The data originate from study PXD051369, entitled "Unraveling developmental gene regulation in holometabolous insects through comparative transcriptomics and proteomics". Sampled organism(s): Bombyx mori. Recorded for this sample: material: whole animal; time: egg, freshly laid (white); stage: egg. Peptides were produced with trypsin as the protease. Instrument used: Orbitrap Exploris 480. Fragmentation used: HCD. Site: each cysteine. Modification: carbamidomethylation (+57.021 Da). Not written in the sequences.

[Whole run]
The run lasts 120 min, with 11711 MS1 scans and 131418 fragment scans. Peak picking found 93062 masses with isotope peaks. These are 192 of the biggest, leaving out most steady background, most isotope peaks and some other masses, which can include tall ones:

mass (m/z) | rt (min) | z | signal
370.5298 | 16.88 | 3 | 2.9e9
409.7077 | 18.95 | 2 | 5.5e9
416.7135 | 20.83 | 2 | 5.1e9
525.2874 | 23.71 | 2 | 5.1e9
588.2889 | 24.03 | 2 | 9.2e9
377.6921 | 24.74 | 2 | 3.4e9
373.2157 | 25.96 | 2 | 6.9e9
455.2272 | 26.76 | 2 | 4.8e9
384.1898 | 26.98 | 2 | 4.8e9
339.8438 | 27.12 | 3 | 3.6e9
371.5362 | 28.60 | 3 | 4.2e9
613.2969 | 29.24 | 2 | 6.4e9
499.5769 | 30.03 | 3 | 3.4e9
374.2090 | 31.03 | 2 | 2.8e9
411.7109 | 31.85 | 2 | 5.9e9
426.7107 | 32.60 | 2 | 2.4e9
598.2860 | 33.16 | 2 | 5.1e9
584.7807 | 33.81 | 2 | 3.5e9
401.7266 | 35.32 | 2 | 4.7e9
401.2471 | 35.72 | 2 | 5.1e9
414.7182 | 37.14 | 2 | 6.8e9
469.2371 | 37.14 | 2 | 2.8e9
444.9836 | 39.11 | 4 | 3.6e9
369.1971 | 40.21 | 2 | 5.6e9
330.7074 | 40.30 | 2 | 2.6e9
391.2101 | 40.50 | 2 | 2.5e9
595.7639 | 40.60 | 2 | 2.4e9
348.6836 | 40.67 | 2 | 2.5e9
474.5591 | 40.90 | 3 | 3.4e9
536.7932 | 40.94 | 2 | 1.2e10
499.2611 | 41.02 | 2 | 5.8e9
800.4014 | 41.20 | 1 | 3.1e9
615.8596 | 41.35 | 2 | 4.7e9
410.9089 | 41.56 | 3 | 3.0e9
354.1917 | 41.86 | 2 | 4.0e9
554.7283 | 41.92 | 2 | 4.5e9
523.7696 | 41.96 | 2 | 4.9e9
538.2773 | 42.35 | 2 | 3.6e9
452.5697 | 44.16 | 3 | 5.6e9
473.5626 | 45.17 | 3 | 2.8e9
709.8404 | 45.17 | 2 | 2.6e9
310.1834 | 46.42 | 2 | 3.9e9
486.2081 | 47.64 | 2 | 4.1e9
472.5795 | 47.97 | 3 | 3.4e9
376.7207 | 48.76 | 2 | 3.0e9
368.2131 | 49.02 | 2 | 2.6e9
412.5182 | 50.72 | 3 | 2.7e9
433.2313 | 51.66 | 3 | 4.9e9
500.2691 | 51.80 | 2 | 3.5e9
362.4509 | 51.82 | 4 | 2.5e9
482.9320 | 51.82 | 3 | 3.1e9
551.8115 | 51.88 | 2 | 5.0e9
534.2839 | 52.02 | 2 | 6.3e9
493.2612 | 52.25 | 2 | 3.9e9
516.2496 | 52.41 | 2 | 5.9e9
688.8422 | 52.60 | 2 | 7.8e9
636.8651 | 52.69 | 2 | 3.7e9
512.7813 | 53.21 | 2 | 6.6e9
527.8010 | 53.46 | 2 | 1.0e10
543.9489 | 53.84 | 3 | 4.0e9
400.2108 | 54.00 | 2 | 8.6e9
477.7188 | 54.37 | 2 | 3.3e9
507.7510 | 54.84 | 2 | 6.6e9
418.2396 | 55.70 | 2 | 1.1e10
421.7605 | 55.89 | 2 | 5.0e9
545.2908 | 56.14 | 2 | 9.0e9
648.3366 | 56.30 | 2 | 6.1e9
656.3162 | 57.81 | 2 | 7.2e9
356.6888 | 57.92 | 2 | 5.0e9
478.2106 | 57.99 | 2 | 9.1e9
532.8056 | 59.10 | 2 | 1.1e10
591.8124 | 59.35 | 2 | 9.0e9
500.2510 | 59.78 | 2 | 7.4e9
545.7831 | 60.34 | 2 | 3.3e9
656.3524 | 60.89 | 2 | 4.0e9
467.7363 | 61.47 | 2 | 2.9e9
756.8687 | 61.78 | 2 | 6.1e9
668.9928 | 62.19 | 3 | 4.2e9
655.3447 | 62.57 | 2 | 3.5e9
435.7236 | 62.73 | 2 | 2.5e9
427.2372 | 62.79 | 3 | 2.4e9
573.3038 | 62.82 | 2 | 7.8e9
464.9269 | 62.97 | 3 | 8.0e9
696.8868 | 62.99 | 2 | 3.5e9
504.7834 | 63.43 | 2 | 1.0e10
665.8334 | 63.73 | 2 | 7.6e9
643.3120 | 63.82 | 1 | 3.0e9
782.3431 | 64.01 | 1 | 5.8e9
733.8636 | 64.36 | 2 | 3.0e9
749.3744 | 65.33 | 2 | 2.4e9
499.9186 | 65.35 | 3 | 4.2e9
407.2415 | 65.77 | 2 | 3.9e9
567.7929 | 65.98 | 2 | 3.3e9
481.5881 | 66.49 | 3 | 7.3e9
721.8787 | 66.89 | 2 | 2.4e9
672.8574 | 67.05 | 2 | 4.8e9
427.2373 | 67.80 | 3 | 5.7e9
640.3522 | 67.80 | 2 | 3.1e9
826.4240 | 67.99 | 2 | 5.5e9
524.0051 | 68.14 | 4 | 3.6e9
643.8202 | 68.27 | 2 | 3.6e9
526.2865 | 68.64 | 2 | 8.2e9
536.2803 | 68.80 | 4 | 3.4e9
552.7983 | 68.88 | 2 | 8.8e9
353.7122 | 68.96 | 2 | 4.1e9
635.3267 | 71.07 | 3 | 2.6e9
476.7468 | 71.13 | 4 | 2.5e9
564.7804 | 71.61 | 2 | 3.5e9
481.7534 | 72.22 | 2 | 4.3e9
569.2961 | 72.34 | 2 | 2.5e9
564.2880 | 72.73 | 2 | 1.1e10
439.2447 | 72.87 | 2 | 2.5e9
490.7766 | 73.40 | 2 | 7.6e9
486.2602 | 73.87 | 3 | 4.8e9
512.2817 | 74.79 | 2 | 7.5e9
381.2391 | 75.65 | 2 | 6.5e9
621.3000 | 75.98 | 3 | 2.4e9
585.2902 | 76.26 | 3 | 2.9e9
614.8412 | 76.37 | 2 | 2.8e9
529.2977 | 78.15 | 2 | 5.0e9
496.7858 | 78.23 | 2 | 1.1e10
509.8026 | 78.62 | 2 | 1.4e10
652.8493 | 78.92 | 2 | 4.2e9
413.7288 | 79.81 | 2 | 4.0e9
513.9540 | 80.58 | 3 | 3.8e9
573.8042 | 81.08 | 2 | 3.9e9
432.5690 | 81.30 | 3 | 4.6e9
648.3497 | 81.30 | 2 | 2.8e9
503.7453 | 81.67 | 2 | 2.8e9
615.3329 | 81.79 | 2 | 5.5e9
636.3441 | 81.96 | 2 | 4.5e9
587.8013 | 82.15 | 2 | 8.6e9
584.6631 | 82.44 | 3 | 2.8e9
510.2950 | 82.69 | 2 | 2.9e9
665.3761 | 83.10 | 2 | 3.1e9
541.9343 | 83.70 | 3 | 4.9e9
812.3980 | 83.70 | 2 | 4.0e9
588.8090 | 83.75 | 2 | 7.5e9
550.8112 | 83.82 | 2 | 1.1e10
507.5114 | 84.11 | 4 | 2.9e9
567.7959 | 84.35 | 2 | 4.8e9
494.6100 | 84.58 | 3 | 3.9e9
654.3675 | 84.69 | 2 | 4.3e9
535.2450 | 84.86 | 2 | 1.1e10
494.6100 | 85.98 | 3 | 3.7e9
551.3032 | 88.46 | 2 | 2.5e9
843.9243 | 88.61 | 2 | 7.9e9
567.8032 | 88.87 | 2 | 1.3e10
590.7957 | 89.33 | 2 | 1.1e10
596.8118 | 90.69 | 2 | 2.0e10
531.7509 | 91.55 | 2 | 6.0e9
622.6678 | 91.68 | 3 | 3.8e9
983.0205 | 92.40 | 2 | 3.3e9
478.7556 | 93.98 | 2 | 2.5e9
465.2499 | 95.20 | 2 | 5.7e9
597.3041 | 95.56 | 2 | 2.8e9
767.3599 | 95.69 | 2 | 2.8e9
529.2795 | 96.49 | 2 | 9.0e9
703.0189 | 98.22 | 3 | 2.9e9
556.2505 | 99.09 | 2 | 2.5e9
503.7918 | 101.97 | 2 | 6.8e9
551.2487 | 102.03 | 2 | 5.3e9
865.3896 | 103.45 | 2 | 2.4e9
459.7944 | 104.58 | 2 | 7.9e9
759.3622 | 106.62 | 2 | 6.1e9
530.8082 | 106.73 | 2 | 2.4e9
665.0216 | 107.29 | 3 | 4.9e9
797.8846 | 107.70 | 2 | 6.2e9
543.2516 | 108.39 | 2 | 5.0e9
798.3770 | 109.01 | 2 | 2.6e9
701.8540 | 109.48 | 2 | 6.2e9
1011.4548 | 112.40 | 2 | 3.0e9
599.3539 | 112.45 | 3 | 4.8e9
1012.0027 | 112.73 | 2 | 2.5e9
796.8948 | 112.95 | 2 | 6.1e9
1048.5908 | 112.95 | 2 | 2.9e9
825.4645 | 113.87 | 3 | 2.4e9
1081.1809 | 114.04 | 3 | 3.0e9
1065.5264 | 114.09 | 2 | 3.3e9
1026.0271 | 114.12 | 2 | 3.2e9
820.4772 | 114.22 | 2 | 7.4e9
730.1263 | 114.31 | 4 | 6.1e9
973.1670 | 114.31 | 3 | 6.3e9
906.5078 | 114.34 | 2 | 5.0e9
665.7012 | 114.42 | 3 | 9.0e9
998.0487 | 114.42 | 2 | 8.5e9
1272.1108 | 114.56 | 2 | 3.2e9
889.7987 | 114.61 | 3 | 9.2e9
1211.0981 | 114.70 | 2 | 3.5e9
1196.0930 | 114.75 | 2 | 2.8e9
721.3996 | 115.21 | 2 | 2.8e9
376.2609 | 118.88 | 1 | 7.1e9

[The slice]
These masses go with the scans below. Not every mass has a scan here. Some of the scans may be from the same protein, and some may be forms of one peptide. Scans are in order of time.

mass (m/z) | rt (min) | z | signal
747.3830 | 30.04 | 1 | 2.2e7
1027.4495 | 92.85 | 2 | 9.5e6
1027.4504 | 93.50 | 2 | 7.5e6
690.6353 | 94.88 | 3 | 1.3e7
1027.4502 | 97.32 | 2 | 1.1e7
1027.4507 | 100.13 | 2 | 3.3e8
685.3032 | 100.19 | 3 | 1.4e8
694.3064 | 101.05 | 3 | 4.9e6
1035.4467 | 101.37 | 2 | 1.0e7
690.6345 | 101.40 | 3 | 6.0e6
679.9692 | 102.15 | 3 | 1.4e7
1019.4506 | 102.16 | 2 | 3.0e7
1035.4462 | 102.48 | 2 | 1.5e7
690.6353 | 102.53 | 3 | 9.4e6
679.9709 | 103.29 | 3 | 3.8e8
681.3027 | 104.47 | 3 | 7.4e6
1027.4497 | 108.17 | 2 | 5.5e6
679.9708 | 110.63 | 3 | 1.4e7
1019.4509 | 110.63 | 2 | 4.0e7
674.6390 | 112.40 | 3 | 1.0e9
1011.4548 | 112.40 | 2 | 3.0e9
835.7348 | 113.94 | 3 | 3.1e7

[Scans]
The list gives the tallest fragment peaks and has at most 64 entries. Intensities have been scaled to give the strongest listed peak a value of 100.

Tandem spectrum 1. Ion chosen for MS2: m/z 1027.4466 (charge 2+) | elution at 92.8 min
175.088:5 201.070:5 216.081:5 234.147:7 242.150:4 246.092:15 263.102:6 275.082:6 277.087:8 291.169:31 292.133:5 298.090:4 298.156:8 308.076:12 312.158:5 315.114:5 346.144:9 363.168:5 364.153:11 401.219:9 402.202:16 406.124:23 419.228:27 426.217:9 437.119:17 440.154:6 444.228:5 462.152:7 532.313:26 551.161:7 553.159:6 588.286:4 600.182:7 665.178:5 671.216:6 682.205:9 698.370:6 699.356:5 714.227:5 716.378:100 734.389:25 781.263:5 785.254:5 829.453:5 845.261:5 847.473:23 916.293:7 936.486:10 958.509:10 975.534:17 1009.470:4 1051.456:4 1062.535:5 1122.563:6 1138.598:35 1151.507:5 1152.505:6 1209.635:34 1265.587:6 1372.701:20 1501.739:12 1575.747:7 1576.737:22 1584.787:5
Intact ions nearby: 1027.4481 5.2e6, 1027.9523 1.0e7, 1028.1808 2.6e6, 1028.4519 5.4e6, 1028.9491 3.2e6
Peptide call: MNCM[Oxidation]EYAYQLW[Oxidation]LQGSK
Confidence in the match: high, 90%
Marked peaks: 234.147 = y2 | 242.150 = internal-QL | 246.092 = b2 | 275.082 = internal-NC | 277.087 = internal-M[Oxidation]E | 291.169 = y3 | 292.133 = internal-YQ | 308.076 = internal-CM[Oxidation] | 346.144 = internal-EYA-H2O | 363.168 = internal-AYQ | 364.153 = internal-EYA | 401.219 = y4-H2O | 402.202 = y4-NH3 | 406.124 = b3 | 419.228 = y4 | 437.119 = internal-CM[Oxidation]E | 440.154 = internal-M[Oxidation]EY | 444.228 = internal-QLW[Oxidation] | 532.313 = y5 | 551.161 = internal-NCM[Oxidation]E | 553.159 = b4 | 600.182 = internal-CM[Oxidation]EY | 665.178 = b5-NH3 | 682.205 = b5 | 716.378 = y6-H2O | 734.389 = y6 | 845.261 = b6 | 847.473 = y7 | 958.509 = y8-NH3 | 975.534 = y8 | 1138.598 = y9 | 1209.635 = y10 | 1372.701 = y11 | 1501.739 = y12 | 1584.787 = y13-CH4SO

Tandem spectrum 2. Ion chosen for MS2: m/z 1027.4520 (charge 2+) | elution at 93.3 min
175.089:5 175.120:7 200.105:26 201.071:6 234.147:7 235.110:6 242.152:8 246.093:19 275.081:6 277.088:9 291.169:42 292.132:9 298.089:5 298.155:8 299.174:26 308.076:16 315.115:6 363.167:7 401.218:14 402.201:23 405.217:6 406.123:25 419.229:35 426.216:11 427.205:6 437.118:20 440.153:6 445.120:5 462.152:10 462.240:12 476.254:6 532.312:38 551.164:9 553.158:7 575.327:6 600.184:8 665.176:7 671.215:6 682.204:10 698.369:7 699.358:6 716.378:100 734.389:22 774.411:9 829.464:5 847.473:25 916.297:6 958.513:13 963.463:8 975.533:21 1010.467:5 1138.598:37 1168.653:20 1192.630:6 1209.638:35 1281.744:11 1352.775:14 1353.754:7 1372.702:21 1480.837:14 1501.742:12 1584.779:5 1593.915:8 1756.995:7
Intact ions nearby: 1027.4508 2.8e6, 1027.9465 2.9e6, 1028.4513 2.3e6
The same precursor as scan 1. Shared peaks include scan 1's y5, y6, y7, y8, y9, y10, y11 and y12.
Peptide call: MNCM[Oxidation]EYAYQLW[Oxidation]LQGSK
Confidence in the match: high, 90%
Marked peaks: 234.147 = y2 | 235.110 = internal-YA | 242.152 = internal-QL | 246.093 = b2 | 275.081 = internal-NC | 277.088 = internal-M[Oxidation]E | 291.169 = y3 | 292.132 = internal-YQ | 299.174 = internal-LQG | 308.076 = internal-CM[Oxidation] | 363.167 = internal-AYQ | 401.218 = y4-H2O | 402.201 = y4-NH3 | 405.217 = internal-YQL | 406.123 = b3 | 419.229 = y4 | 437.118 = internal-CM[Oxidation]E | 440.153 = internal-M[Oxidation]EY | 476.254 = internal-AYQL | 532.312 = y5 | 551.164 = internal-NCM[Oxidation]E | 553.158 = b4 | 600.184 = internal-CM[Oxidation]EY | 665.176 = b5-NH3 | 682.204 = b5 | 716.378 = y6-H2O | 734.389 = y6 | 829.464 = y7-H2O | 847.473 = y7 | 958.513 = y8-NH3 | 975.533 = y8 | 1138.598 = y9 | 1209.638 = y10 | 1372.702 = y11 | 1501.742 = y12 | 1584.779 = y13-CH4SO

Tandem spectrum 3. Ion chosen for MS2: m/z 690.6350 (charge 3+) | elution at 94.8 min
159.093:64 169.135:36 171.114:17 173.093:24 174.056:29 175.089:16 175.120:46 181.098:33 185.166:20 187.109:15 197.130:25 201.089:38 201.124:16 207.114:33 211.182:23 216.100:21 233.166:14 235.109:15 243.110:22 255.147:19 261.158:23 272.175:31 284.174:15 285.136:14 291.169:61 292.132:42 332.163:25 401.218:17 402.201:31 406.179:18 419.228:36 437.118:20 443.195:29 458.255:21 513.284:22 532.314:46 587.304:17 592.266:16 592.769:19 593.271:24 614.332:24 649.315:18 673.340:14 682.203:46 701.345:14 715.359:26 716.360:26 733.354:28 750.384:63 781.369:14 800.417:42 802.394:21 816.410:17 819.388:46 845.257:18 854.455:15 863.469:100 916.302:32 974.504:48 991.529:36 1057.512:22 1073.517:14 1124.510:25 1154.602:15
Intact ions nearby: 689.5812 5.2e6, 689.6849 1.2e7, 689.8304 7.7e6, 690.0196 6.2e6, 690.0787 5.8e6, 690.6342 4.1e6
Relative to scan 2, the neutral mass is about 15.99 Da heavier. Recurring here: that scan's b5, y3, y4 and y5. Moved by the same mass: that scan's y6 to 750.384, y7 to 863.469, y8 to 991.529, y9 to 1154.602.
Peptide call: MNCM[Oxidation]EYAYQLW[Dioxidation]LQGSK
Confidence in the match: low, 50%
Other contenders: M[Oxidation]NCMEYAYQLW[Dioxidation]LQGSK (low, 40%)
Marked peaks for the leading candidate: 159.093 = Imm-W | 291.169 = y3 | 401.218 = y4-H2O | 402.201 = y4-NH3 | 419.228 = y4 | 437.118 = internal-CM[Oxidation]E | 532.314 = y5 | 682.203 = b5 | 733.354 = y6-NH3 | 750.384 = y6 | 863.469 = y7 | 916.302 = b7 | 974.504 = y8-NH3 | 991.529 = y8 | 1154.602 = y9

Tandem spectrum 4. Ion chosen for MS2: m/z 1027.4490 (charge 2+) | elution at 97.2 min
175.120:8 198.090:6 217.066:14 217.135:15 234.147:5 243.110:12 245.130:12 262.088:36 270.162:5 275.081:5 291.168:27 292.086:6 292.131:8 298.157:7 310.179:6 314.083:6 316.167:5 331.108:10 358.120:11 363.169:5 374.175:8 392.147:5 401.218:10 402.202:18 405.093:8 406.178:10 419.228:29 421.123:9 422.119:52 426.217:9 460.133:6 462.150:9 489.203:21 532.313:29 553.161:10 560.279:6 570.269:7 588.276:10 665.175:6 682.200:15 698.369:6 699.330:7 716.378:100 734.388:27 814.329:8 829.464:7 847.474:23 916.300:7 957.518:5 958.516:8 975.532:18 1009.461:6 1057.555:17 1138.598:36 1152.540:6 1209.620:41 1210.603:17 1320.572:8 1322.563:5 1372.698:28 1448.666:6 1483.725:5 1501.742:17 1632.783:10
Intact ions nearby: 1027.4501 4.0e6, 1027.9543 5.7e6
Same precursor as scan 1, but 4 min later. A modification may sit on another residue here, which would move the fragments between the two sites. Recurring here: scan 1's y4, y5, y6, y7, y8, y9, y11 and y12.
Peptide call: M[Oxidation]NCMEYAYQLW[Oxidation]LQGSK
Confidence in the match: high, 90%
Marked peaks: 198.090 = b2-CH4SO | 234.147 = y2 | 262.088 = b2 | 275.081 = internal-NC | 291.168 = y3 | 292.131 = internal-YQ | 316.167 = internal-LW[Oxidation] | 358.120 = b3-CH4SO | 363.169 = internal-AYQ | 401.218 = y4-H2O | 402.202 = y4-NH3 | 405.093 = b3-NH3 | 419.228 = y4 | 421.123 = internal-CME | 422.119 = b3 | 532.313 = y5 | 553.161 = b4 | 665.175 = b5-NH3 | 682.200 = b5 | 716.378 = y6-H2O | 734.388 = y6 | 829.464 = y7-H2O | 847.474 = y7 | 916.300 = b7 | 957.518 = y8-H2O | 975.532 = y8 | 1138.598 = y9 | 1372.698 = y11 | 1483.725 = y12-H2O | 1501.742 = y12 | 1632.783 = y13

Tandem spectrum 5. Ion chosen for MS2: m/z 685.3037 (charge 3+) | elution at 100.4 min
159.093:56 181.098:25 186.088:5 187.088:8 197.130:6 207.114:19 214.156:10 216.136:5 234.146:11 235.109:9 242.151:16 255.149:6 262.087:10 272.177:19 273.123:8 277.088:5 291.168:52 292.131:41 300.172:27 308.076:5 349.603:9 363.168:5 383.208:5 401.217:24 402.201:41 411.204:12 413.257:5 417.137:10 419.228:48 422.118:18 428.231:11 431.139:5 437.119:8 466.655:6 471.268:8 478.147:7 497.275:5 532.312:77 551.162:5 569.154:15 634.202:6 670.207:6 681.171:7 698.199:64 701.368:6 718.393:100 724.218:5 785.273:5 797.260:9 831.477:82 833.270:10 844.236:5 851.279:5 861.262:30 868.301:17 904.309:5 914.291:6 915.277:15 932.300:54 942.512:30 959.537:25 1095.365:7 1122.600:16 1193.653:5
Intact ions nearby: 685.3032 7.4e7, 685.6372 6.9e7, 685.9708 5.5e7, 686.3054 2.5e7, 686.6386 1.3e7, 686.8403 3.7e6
The same neutral mass as scan 2, at another charge, but 7 min later. A modification may sit on another residue here, which would move the fragments between the two sites. The peaks in common include that scan's y2, y3, y4 and y5.
Peptide call: M[Oxidation]NCM[Oxidation]EYAYQLWLQGSK
Confidence in the match: very high, 99%
Marked peaks: 159.093 = Imm-W | 186.088 = internal-QG | 207.114 = internal-YA-CO | 214.156 = internal-QL-CO | 216.136 = y2-H2O | 234.146 = y2 | 235.109 = internal-YA | 242.151 = internal-QL | 262.087 = b2 | 272.177 = internal-LW-CO | 273.123 = internal-QGS | 277.088 = internal-M[Oxidation]E | 291.168 = y3 | 292.131 = internal-YQ | 300.172 = internal-LW | 308.076 = internal-CM[Oxidation] | 363.168 = internal-AYQ | 401.217 = y4-H2O | 402.201 = y4-NH3 | 413.257 = internal-LWL | 419.228 = y4 | 422.118 = b3 | 428.231 = internal-QLW | 437.119 = internal-CM[Oxidation]E | 471.268 = y8-H2O^2 | 532.312 = y5 | 551.162 = internal-NCM[Oxidation]E | 569.154 = b4 | 634.202 = b5-CH4SO | 670.207 = a5 | 681.171 = b5-NH3 | 698.199 = b5 | 701.368 = y6-NH3 | 718.393 = y6 | 797.260 = b6-CH4SO | 831.477 = y7 | 833.270 = a6 | 844.236 = b6-NH3 | 861.262 = b6 | 868.301 = b7-CH4SO | 904.309 = a7 | 914.291 = b7-H2O | 915.277 = b7-NH3 | 932.300 = b7 | 942.512 = y8-NH3 | 959.537 = y8 | 1095.365 = b8 | 1122.600 = y9

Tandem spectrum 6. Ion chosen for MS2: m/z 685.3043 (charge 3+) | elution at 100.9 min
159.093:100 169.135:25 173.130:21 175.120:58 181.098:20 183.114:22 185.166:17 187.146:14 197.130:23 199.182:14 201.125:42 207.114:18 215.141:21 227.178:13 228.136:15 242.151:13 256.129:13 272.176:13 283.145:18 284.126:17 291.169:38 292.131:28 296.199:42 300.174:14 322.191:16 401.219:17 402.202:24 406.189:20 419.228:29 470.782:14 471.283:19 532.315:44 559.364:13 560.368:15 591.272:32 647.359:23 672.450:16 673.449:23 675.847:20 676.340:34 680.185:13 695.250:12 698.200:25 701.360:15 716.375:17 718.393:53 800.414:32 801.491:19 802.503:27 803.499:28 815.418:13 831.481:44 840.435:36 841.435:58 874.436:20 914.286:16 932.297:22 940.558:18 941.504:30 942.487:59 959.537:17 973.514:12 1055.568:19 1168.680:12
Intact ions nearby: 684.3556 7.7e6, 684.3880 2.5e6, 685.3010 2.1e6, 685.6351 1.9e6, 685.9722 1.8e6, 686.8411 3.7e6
The same neutral mass as scan 2, at another charge, but 8 min later. A modification may sit on another residue here, which would move the fragments between the two sites. Recurring here: that scan's y3, y4 and y5.
Peptide call: M[Oxidation]NCM[Oxidation]EYAYQLWLQGSK
Confidence in the match: very high, 99%
Marked peaks: 159.093 = Imm-W | 291.169 = y3 | 401.219 = y4-H2O | 402.202 = y4-NH3 | 419.228 = y4 | 532.315 = y5 | 680.185 = b5-H2O | 698.200 = b5 | 718.393 = y6 | 831.481 = y7 | 914.286 = b7-H2O | 932.297 = b7 | 959.537 = y8

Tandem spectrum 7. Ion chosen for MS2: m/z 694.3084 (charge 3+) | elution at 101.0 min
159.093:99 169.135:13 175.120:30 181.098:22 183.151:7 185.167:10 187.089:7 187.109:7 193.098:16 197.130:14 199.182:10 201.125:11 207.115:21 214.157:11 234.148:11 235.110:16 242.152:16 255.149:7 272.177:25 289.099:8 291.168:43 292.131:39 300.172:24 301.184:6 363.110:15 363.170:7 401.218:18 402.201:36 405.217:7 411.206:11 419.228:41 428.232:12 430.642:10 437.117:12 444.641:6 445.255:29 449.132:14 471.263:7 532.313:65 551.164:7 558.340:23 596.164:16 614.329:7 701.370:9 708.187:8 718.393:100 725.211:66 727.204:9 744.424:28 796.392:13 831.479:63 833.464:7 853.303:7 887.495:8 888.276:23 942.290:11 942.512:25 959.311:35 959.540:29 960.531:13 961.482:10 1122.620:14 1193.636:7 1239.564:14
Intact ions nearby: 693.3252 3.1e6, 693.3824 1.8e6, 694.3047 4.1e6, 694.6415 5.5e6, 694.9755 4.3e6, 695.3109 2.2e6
Relative to scan 6, the neutral mass is about 27.01 Da heavier. Recurring here: scan 6's y3, y4, y5, y6, y7 and y8. Moved by the same mass: that scan's b5 to 725.211, b7 to 959.311.
Peptide call: [Carbamyl]-MNCM[Oxidation]EYAYQLWLQGSK
Confidence in the match: moderate, 80%
Marked peaks: 159.093 = Imm-W | 207.115 = internal-YA-CO | 214.157 = internal-QL-CO | 234.148 = y2 | 235.110 = internal-YA | 242.152 = internal-QL | 272.177 = internal-LW-CO | 289.099 = b2 | 291.168 = y3 | 292.131 = internal-YQ | 300.172 = internal-LW | 363.170 = internal-AYQ | 401.218 = y4-H2O | 402.201 = y4-NH3 | 405.217 = internal-YQL | 419.228 = y4 | 428.232 = internal-QLW | 437.117 = internal-CM[Oxidation]E | 449.132 = b3 | 471.263 = y8-H2O^2 | 532.313 = y5 | 551.164 = internal-NCM[Oxidation]E | 596.164 = b4 | 701.370 = y6-NH3 | 708.187 = b5-NH3 | 718.393 = y6 | 725.211 = b5 | 831.479 = y7 | 888.276 = b6 | 942.290 = b7-NH3 | 942.512 = y8-NH3 | 959.311 = b7 | 959.540 = y8 | 1193.636 = y10

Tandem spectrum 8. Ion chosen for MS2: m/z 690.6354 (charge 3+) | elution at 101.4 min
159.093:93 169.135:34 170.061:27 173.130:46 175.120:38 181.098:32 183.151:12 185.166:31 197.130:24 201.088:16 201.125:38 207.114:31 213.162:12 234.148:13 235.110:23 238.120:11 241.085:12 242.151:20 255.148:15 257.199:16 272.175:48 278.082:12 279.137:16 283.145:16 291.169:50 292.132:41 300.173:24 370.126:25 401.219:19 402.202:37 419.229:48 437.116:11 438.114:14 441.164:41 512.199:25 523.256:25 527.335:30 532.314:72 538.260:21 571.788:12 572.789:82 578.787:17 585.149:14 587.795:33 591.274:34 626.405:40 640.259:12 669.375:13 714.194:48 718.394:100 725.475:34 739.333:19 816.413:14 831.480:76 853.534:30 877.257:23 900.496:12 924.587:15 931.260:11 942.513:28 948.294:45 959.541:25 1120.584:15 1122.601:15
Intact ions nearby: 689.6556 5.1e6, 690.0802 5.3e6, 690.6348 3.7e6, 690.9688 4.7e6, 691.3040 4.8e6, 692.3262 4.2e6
Relative to scan 6, this peptide measures about 15.99 Da heavier. Shared peaks include scan 6's y3, y4, y5, y6, y7 and y8. Moved by the same mass: scan 6's b5 to 714.194, b7 to 948.294.
Peptide call: M[Dioxidation]NCM[Oxidation]EYAYQLWLQGSK
Confidence in the match: high, 90%
Marked peaks: 159.093 = Imm-W | 234.148 = y2 | 278.082 = b2 | 291.169 = y3 | 401.219 = y4-H2O | 402.202 = y4-NH3 | 419.229 = y4 | 437.116 = internal-CM[Oxidation]E | 438.114 = b3 | 532.314 = y5 | 585.149 = b4 | 714.194 = b5 | 718.394 = y6 | 831.480 = y7 | 877.257 = b6 | 931.260 = b7-NH3 | 942.513 = y8-NH3 | 948.294 = b7 | 959.541 = y8 | 1122.601 = y9

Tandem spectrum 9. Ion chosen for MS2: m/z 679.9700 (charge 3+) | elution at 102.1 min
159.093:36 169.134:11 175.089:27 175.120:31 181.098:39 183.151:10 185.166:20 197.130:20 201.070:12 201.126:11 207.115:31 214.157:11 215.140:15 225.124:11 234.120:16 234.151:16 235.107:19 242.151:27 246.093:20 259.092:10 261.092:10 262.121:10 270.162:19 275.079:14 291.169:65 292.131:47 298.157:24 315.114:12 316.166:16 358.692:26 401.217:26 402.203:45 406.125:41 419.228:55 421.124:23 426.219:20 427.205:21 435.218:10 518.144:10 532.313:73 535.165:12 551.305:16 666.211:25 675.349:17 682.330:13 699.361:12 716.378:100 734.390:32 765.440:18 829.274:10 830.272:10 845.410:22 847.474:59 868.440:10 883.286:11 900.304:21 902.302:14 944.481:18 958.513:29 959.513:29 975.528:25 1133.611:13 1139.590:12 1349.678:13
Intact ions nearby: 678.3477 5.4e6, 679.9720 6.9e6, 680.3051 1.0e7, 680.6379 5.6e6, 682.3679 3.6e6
Against scan 1, the neutral mass is about 15.99 Da lighter. Recurring here: scan 1's b2, b3, y3, y4, y5, y6, y7 and y8. Moved by the same mass: scan 1's b5 to 666.211, b6 to 829.274.
Peptide call: MNCMEYAYQLW[Oxidation]LQGSK
Confidence in the match: high, 90%
Marked peaks: 159.093 = Imm-W | 207.115 = internal-YA-CO | 214.157 = internal-QL-CO | 235.107 = internal-YA | 242.151 = internal-QL | 246.093 = b2 | 261.092 = internal-ME | 291.169 = y3 | 292.131 = internal-YQ | 316.166 = internal-LW[Oxidation] | 358.692 = y6-H2O^2 | 401.217 = y4-H2O | 402.203 = y4-NH3 | 406.125 = b3 | 419.228 = y4 | 421.124 = internal-CME | 532.313 = y5 | 535.165 = internal-NCME | 666.211 = b5 | 716.378 = y6-H2O | 734.390 = y6 | 829.274 = b6 | 830.272 = b6+i | 847.474 = y7 | 883.286 = b7-NH3 | 900.304 = b7 | 958.513 = y8-NH3 | 959.513 = y8-NH3+i | 975.528 = y8

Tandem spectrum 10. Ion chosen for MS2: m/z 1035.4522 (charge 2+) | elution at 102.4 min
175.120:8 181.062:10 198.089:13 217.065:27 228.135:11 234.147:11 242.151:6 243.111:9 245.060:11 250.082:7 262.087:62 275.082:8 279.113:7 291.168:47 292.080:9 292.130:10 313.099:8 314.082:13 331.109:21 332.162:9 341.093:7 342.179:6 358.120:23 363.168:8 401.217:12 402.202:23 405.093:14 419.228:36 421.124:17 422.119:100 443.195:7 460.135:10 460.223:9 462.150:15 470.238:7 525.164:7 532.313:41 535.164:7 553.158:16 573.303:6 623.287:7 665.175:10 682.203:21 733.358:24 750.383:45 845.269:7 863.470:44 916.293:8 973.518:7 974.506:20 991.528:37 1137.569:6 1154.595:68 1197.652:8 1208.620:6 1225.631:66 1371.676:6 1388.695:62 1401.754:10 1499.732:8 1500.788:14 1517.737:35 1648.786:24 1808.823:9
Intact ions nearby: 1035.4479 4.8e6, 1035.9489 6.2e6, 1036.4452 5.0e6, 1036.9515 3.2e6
Same neutral mass as scan 8, at another charge. A modification may sit on another residue here, which would move the fragments between the two sites. The peaks in common include that scan's y2, y3, y4 and y5.
Peptide call: M[Oxidation]NCMEYAYQLW[Dioxidation]LQGSK
Confidence in the match: high, 90%
Marked peaks: 198.089 = b2-CH4SO | 234.147 = y2 | 242.151 = internal-QL | 245.060 = b2-NH3 | 262.087 = b2 | 275.082 = internal-NC | 291.168 = y3 | 292.080 = internal-CM | 292.130 = internal-YQ | 332.162 = internal-LW[Dioxidation] | 358.120 = b3-CH4SO | 363.168 = internal-AYQ | 401.217 = y4-H2O | 402.202 = y4-NH3 | 405.093 = b3-NH3 | 419.228 = y4 | 421.124 = internal-CME | 422.119 = b3 | 460.223 = internal-QLW[Dioxidation] | 525.164 = a4 | 532.313 = y5 | 535.164 = internal-NCME | 553.158 = b4 | 623.287 = internal-YQLW[Dioxidation] | 665.175 = b5-NH3 | 682.203 = b5 | 733.358 = y6-NH3 | 750.383 = y6 | 845.269 = b6 | 863.470 = y7 | 973.518 = y8-H2O | 974.506 = y8-NH3 | 991.528 = y8 | 1137.569 = y9-NH3 | 1154.595 = y9 | 1225.631 = y10 | 1371.676 = y11-NH3 | 1388.695 = y11 | 1499.732 = y12-H2O | 1517.737 = y12 | 1648.786 = y13 | 1808.823 = y14

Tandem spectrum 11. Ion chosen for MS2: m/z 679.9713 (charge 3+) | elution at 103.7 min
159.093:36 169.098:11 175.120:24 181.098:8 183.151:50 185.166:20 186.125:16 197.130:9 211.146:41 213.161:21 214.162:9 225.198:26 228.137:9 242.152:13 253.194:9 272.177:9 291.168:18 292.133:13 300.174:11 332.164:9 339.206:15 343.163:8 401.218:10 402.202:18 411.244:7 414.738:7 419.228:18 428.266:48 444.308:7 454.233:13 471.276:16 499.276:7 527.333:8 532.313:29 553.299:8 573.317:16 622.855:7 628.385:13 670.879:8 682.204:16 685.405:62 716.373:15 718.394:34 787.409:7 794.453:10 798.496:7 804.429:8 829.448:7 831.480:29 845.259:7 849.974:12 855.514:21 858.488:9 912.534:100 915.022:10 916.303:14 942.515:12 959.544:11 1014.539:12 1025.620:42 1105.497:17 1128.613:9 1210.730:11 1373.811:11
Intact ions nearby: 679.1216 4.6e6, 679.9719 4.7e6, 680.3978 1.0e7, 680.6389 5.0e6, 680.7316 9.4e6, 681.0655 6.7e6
The same precursor as scan 9, but 2 min later. A modification may sit on another residue here, which would move the fragments between the two sites. The peaks in common include that scan's y3, y4 and y5.
Peptide call: MNCM[Oxidation]EYAYQLWLQGSK
Confidence in the match: moderate, 65%
Other contenders: M[Oxidation]NCMEYAYQLWLQGSK (very low, 35%)
Marked peaks for the leading candidate: 159.093 = Imm-W | 291.168 = y3 | 401.218 = y4-H2O | 402.202 = y4-NH3 | 419.228 = y4 | 532.313 = y5 | 682.204 = b5 | 718.394 = y6 | 831.480 = y7 | 916.303 = b7 | 942.515 = y8-NH3 | 959.544 = y8

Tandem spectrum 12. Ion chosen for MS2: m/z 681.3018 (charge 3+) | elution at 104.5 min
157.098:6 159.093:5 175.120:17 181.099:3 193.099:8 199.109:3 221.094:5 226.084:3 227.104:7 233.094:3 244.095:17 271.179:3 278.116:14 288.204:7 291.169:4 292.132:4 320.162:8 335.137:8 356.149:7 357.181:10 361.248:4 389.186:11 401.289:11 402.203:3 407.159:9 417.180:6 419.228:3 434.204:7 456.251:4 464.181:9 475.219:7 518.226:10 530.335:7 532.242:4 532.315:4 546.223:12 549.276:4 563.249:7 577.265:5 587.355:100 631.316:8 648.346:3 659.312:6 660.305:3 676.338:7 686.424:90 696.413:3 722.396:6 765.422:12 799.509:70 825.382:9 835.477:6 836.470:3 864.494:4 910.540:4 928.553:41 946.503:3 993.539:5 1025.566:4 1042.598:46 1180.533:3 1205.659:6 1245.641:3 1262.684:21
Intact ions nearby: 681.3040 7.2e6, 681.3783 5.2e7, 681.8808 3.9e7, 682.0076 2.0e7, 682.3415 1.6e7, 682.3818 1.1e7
Peptide call: MNCM[Oxidation]EYAYQLW[Trp->Kynurenin]LQGSK
Confidence in the match: very low, 30%
Other contenders: M[Oxidation]NCMEYAYQLW[Trp->Kynurenin]LQGSK (very low, 10%)
Marked peaks for the leading candidate: 159.093 = Imm-W | 291.169 = y3 | 402.203 = y4-NH3 | 419.228 = y4 | 532.315 = y5 | 722.396 = y6 | 835.477 = y7 | 946.503 = y8-NH3

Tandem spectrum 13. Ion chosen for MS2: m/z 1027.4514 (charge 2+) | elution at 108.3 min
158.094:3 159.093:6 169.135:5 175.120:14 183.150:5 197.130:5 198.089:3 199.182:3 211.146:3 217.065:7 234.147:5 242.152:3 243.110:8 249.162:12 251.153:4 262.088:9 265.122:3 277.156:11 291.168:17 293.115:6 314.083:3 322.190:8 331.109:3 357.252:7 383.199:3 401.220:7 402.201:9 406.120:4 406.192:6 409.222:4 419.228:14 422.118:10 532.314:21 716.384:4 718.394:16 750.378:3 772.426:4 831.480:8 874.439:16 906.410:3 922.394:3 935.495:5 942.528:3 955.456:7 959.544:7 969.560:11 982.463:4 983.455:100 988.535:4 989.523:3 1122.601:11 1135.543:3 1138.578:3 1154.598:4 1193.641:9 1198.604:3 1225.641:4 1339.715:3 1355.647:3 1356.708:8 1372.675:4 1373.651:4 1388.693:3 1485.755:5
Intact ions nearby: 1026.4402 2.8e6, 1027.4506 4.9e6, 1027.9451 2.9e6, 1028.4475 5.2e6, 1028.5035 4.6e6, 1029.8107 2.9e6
Same neutral mass as scan 5, in a different charge state, but 8 min later. Recurring here: that scan's y2, y3, y4, y5, y6, y7, y8 and y9.
Peptide call: M[Oxidation]NCM[Oxidation]EYAYQLWLQGSK
Confidence in the match: very high, 99%
Marked peaks: 159.093 = Imm-W | 198.089 = b2-CH4SO | 234.147 = y2 | 262.088 = b2 | 291.168 = y3 | 401.220 = y4-H2O | 402.201 = y4-NH3 | 419.228 = y4 | 422.118 = b3 | 532.314 = y5 | 718.394 = y6 | 831.480 = y7 | 959.544 = y8 | 1122.601 = y9 | 1193.641 = y10 | 1356.708 = y11 | 1485.755 = y12

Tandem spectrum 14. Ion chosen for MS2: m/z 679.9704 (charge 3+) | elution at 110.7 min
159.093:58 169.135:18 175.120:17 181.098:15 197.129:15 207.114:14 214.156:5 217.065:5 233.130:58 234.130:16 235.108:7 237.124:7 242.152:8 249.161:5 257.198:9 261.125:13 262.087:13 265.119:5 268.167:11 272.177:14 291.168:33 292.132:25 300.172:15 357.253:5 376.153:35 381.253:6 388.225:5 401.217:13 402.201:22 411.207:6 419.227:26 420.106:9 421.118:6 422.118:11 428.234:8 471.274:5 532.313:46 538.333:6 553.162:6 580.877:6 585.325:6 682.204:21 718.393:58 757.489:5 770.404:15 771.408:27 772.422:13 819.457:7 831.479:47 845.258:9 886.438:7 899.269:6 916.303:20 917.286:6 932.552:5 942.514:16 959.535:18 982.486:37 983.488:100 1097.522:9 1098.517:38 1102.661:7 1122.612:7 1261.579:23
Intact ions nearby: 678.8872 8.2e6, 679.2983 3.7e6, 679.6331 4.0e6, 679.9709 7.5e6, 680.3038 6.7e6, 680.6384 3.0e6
Same precursor as scan 9, but 9 min later. A modification may sit on another residue here, which would move the fragments between the two sites. Shared peaks include scan 9's y3, y4 and y5.
Peptide call: M[Oxidation]NCMEYAYQLWLQGSK
Confidence in the match: very high, 99%
Marked peaks: 159.093 = Imm-W | 262.087 = b2 | 291.168 = y3 | 401.217 = y4-H2O | 402.201 = y4-NH3 | 419.227 = y4 | 422.118 = b3 | 428.234 = internal-QLW | 532.313 = y5 | 553.162 = b4 | 682.204 = b5 | 718.393 = y6 | 831.479 = y7 | 916.303 = b7 | 942.514 = y8-NH3 | 959.535 = y8 | 1122.612 = y9

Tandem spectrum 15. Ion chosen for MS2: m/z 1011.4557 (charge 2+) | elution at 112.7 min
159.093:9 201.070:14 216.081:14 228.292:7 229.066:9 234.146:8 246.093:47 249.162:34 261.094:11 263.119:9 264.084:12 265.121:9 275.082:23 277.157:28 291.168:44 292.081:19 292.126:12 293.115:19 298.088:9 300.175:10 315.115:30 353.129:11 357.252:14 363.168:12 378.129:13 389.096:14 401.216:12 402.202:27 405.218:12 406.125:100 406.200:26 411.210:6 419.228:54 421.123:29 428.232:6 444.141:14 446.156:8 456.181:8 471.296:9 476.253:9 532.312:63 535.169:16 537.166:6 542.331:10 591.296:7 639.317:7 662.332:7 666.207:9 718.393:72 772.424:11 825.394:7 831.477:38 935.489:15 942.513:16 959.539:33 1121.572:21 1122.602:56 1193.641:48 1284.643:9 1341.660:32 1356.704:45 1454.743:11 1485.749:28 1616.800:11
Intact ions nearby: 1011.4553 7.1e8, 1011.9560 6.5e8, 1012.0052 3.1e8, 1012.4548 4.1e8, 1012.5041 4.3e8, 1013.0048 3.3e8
Relative to scan 9, this peptide measures about 15.99 Da lighter. The peaks in common include scan 9's b2, b3, b5, y3, y4 and y5. Moved by the same mass: that scan's y6 to 718.393, y7 to 831.477, y8 to 959.539.
Peptide call: MNCMEYAYQLWLQGSK
Confidence in the match: very high, 99%
Marked peaks: 159.093 = Imm-W | 229.066 = b2-NH3 | 234.146 = y2 | 246.093 = b2 | 261.094 = internal-ME | 264.084 = internal-CM-CO | 265.121 = internal-EY-CO | 275.082 = internal-NC | 291.168 = y3 | 292.081 = internal-CM | 293.115 = internal-EY | 300.175 = internal-LW | 363.168 = internal-AYQ | 378.129 = a3 | 389.096 = b3-NH3 | 401.216 = y4-H2O | 402.202 = y4-NH3 | 405.218 = internal-YQL | 406.125 = b3 | 419.228 = y4 | 421.123 = internal-CME | 428.232 = internal-QLW | 476.253 = internal-AYQL | 532.312 = y5 | 535.169 = internal-NCME | 537.166 = b4 | 591.296 = internal-YQLW | 666.207 = b5 | 718.393 = y6 | 831.477 = y7 | 942.513 = y8-NH3 | 959.539 = y8 | 1122.602 = y9 | 1193.641 = y10 | 1356.704 = y11 | 1485.749 = y12 | 1616.800 = y13
Further peaks fit a co-eluting peptide: LYEYLGYWYTEANPLK, 2+, precursor 1012.01. Ions: 277.157 = b2 | 357.252 = y3 | 406.200 = b3 | 471.296 = y4 | 542.331 = y5 | 772.424 = y7 | 935.489 = y8 | 1121.572 = y9 | 1284.643 = y10 | 1341.660 = y11 | 1454.743 = y12

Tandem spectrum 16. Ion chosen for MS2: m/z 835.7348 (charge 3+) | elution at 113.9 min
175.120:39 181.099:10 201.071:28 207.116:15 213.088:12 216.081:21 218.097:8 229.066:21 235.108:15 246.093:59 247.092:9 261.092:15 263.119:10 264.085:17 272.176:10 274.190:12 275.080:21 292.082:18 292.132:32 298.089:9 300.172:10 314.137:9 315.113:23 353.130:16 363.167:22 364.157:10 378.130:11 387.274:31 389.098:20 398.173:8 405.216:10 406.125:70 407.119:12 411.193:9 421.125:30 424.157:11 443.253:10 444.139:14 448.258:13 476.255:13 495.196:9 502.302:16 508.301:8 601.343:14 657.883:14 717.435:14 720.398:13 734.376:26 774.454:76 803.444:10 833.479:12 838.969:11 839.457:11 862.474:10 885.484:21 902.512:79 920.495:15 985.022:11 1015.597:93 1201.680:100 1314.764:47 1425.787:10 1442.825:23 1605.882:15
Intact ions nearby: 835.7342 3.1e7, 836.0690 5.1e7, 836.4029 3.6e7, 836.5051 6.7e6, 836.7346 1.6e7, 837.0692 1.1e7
Against scan 15, the neutral mass is about 483.29 Da heavier. Recurring here: that scan's b2 and b3. Shifted by that mass: that scan's y2 to 717.435 (y6 here), y3 to 774.454 (y7 here), y4 to 902.512 (y8 here), y5 to 1015.597 (y9 here), y6 to 1201.680 (y10 here).
Peptide call: MNCMEYAYQLWLQGSKDIVR
Confidence in the match: very high, 99%
Marked peaks: 175.120 = y1 | 207.116 = internal-YA-CO | 218.097 = a2 | 229.066 = b2-NH3 | 235.108 = internal-YA | 246.093 = b2 | 261.092 = internal-ME | 264.085 = internal-CM-CO | 272.176 = internal-LW-CO | 274.190 = y2 | 275.080 = internal-NC | 292.082 = internal-CM | 292.132 = internal-YQ | 300.172 = internal-LW | 363.167 = internal-AYQ | 378.130 = a3 | 387.274 = y3 | 389.098 = b3-NH3 | 398.173 = internal-YAY | 405.216 = internal-YQL | 406.125 = b3 | 421.125 = internal-CME | 424.157 = internal-MEY | 476.255 = internal-AYQL | 495.196 = internal-MEYA | 502.302 = y4 | 508.301 = y9^2 | 601.343 = y10^2 | 657.883 = y11^2 | 717.435 = y6 | 774.454 = y7 | 803.444 = y13^2 | 838.969 = y14^2 | 885.484 = y8-NH3 | 902.512 = y8 | 920.495 = y15^2 | 985.022 = y16^2 | 1015.597 = y9 | 1201.680 = y10 | 1314.764 = y11 | 1425.787 = y12-NH3 | 1442.825 = y12 | 1605.882 = y13

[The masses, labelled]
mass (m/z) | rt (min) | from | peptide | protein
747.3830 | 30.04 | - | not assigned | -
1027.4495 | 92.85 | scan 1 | MNCM[Oxidation]EYAYQLW[Oxidation]LQGSK | LP3 (or a close relative)
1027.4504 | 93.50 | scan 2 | MNCM[Oxidation]EYAYQLW[Oxidation]LQGSK | LP3 (or a close relative)
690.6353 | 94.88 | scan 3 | MNCM[Oxidation]EYAYQLW[Dioxidation]LQGSK (site uncertain) | LP3 (or a close relative)
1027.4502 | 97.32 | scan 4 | M[Oxidation]NCMEYAYQLW[Oxidation]LQGSK | LP3 (or a close relative)
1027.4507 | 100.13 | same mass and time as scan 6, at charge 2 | M[Oxidation]NCM[Oxidation]EYAYQLWLQGSK | LP3 (or a close relative)
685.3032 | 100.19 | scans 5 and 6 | M[Oxidation]NCM[Oxidation]EYAYQLWLQGSK | LP3 (or a close relative)
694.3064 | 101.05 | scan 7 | [Carbamyl]-MNCM[Oxidation]EYAYQLWLQGSK (uncertain) | LP3 (or a close relative), if the peptide is right
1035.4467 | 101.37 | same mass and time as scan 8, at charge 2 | M[Dioxidation]NCM[Oxidation]EYAYQLWLQGSK | LP3 (or a close relative)
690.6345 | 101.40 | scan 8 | M[Dioxidation]NCM[Oxidation]EYAYQLWLQGSK | LP3 (or a close relative)
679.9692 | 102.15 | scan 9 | MNCMEYAYQLW[Oxidation]LQGSK | LP3 (or a close relative)
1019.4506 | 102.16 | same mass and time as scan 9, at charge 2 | MNCMEYAYQLW[Oxidation]LQGSK | LP3 (or a close relative)
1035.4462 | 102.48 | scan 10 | M[Oxidation]NCMEYAYQLW[Dioxidation]LQGSK | LP3 (or a close relative)
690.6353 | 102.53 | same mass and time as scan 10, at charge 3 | M[Oxidation]NCMEYAYQLW[Dioxidation]LQGSK | LP3 (or a close relative)
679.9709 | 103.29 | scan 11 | MNCM[Oxidation]EYAYQLWLQGSK (site uncertain) | LP3 (or a close relative)
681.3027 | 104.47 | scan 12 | MNCM[Oxidation]EYAYQLW[Trp->Kynurenin]LQGSK (only a guess) | LP3 (or a close relative), if the peptide is right
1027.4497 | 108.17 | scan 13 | M[Oxidation]NCM[Oxidation]EYAYQLWLQGSK | LP3 (or a close relative)
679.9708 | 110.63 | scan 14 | M[Oxidation]NCMEYAYQLWLQGSK | LP3 (or a close relative)
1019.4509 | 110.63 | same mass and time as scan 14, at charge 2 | M[Oxidation]NCMEYAYQLWLQGSK | LP3 (or a close relative)
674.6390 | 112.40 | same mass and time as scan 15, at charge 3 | MNCMEYAYQLWLQGSK | LP3 (or a close relative)
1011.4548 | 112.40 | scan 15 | MNCMEYAYQLWLQGSK | LP3 (or a close relative)
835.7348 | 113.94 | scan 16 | MNCMEYAYQLWLQGSKDIVR | LP3 (or a close relative)

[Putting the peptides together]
- Scans 1, 2, 3, 4, 5, 6, 8, 9, 10, 11, 13, 14, 15 and 16: 2 peptides of Low molecular mass lipoprotein 3 (LP3, Q00802). These scans cover residues 72-91 of its 256 residues. Each could also come from a close relative. Scans 7 and 12 may belong here too.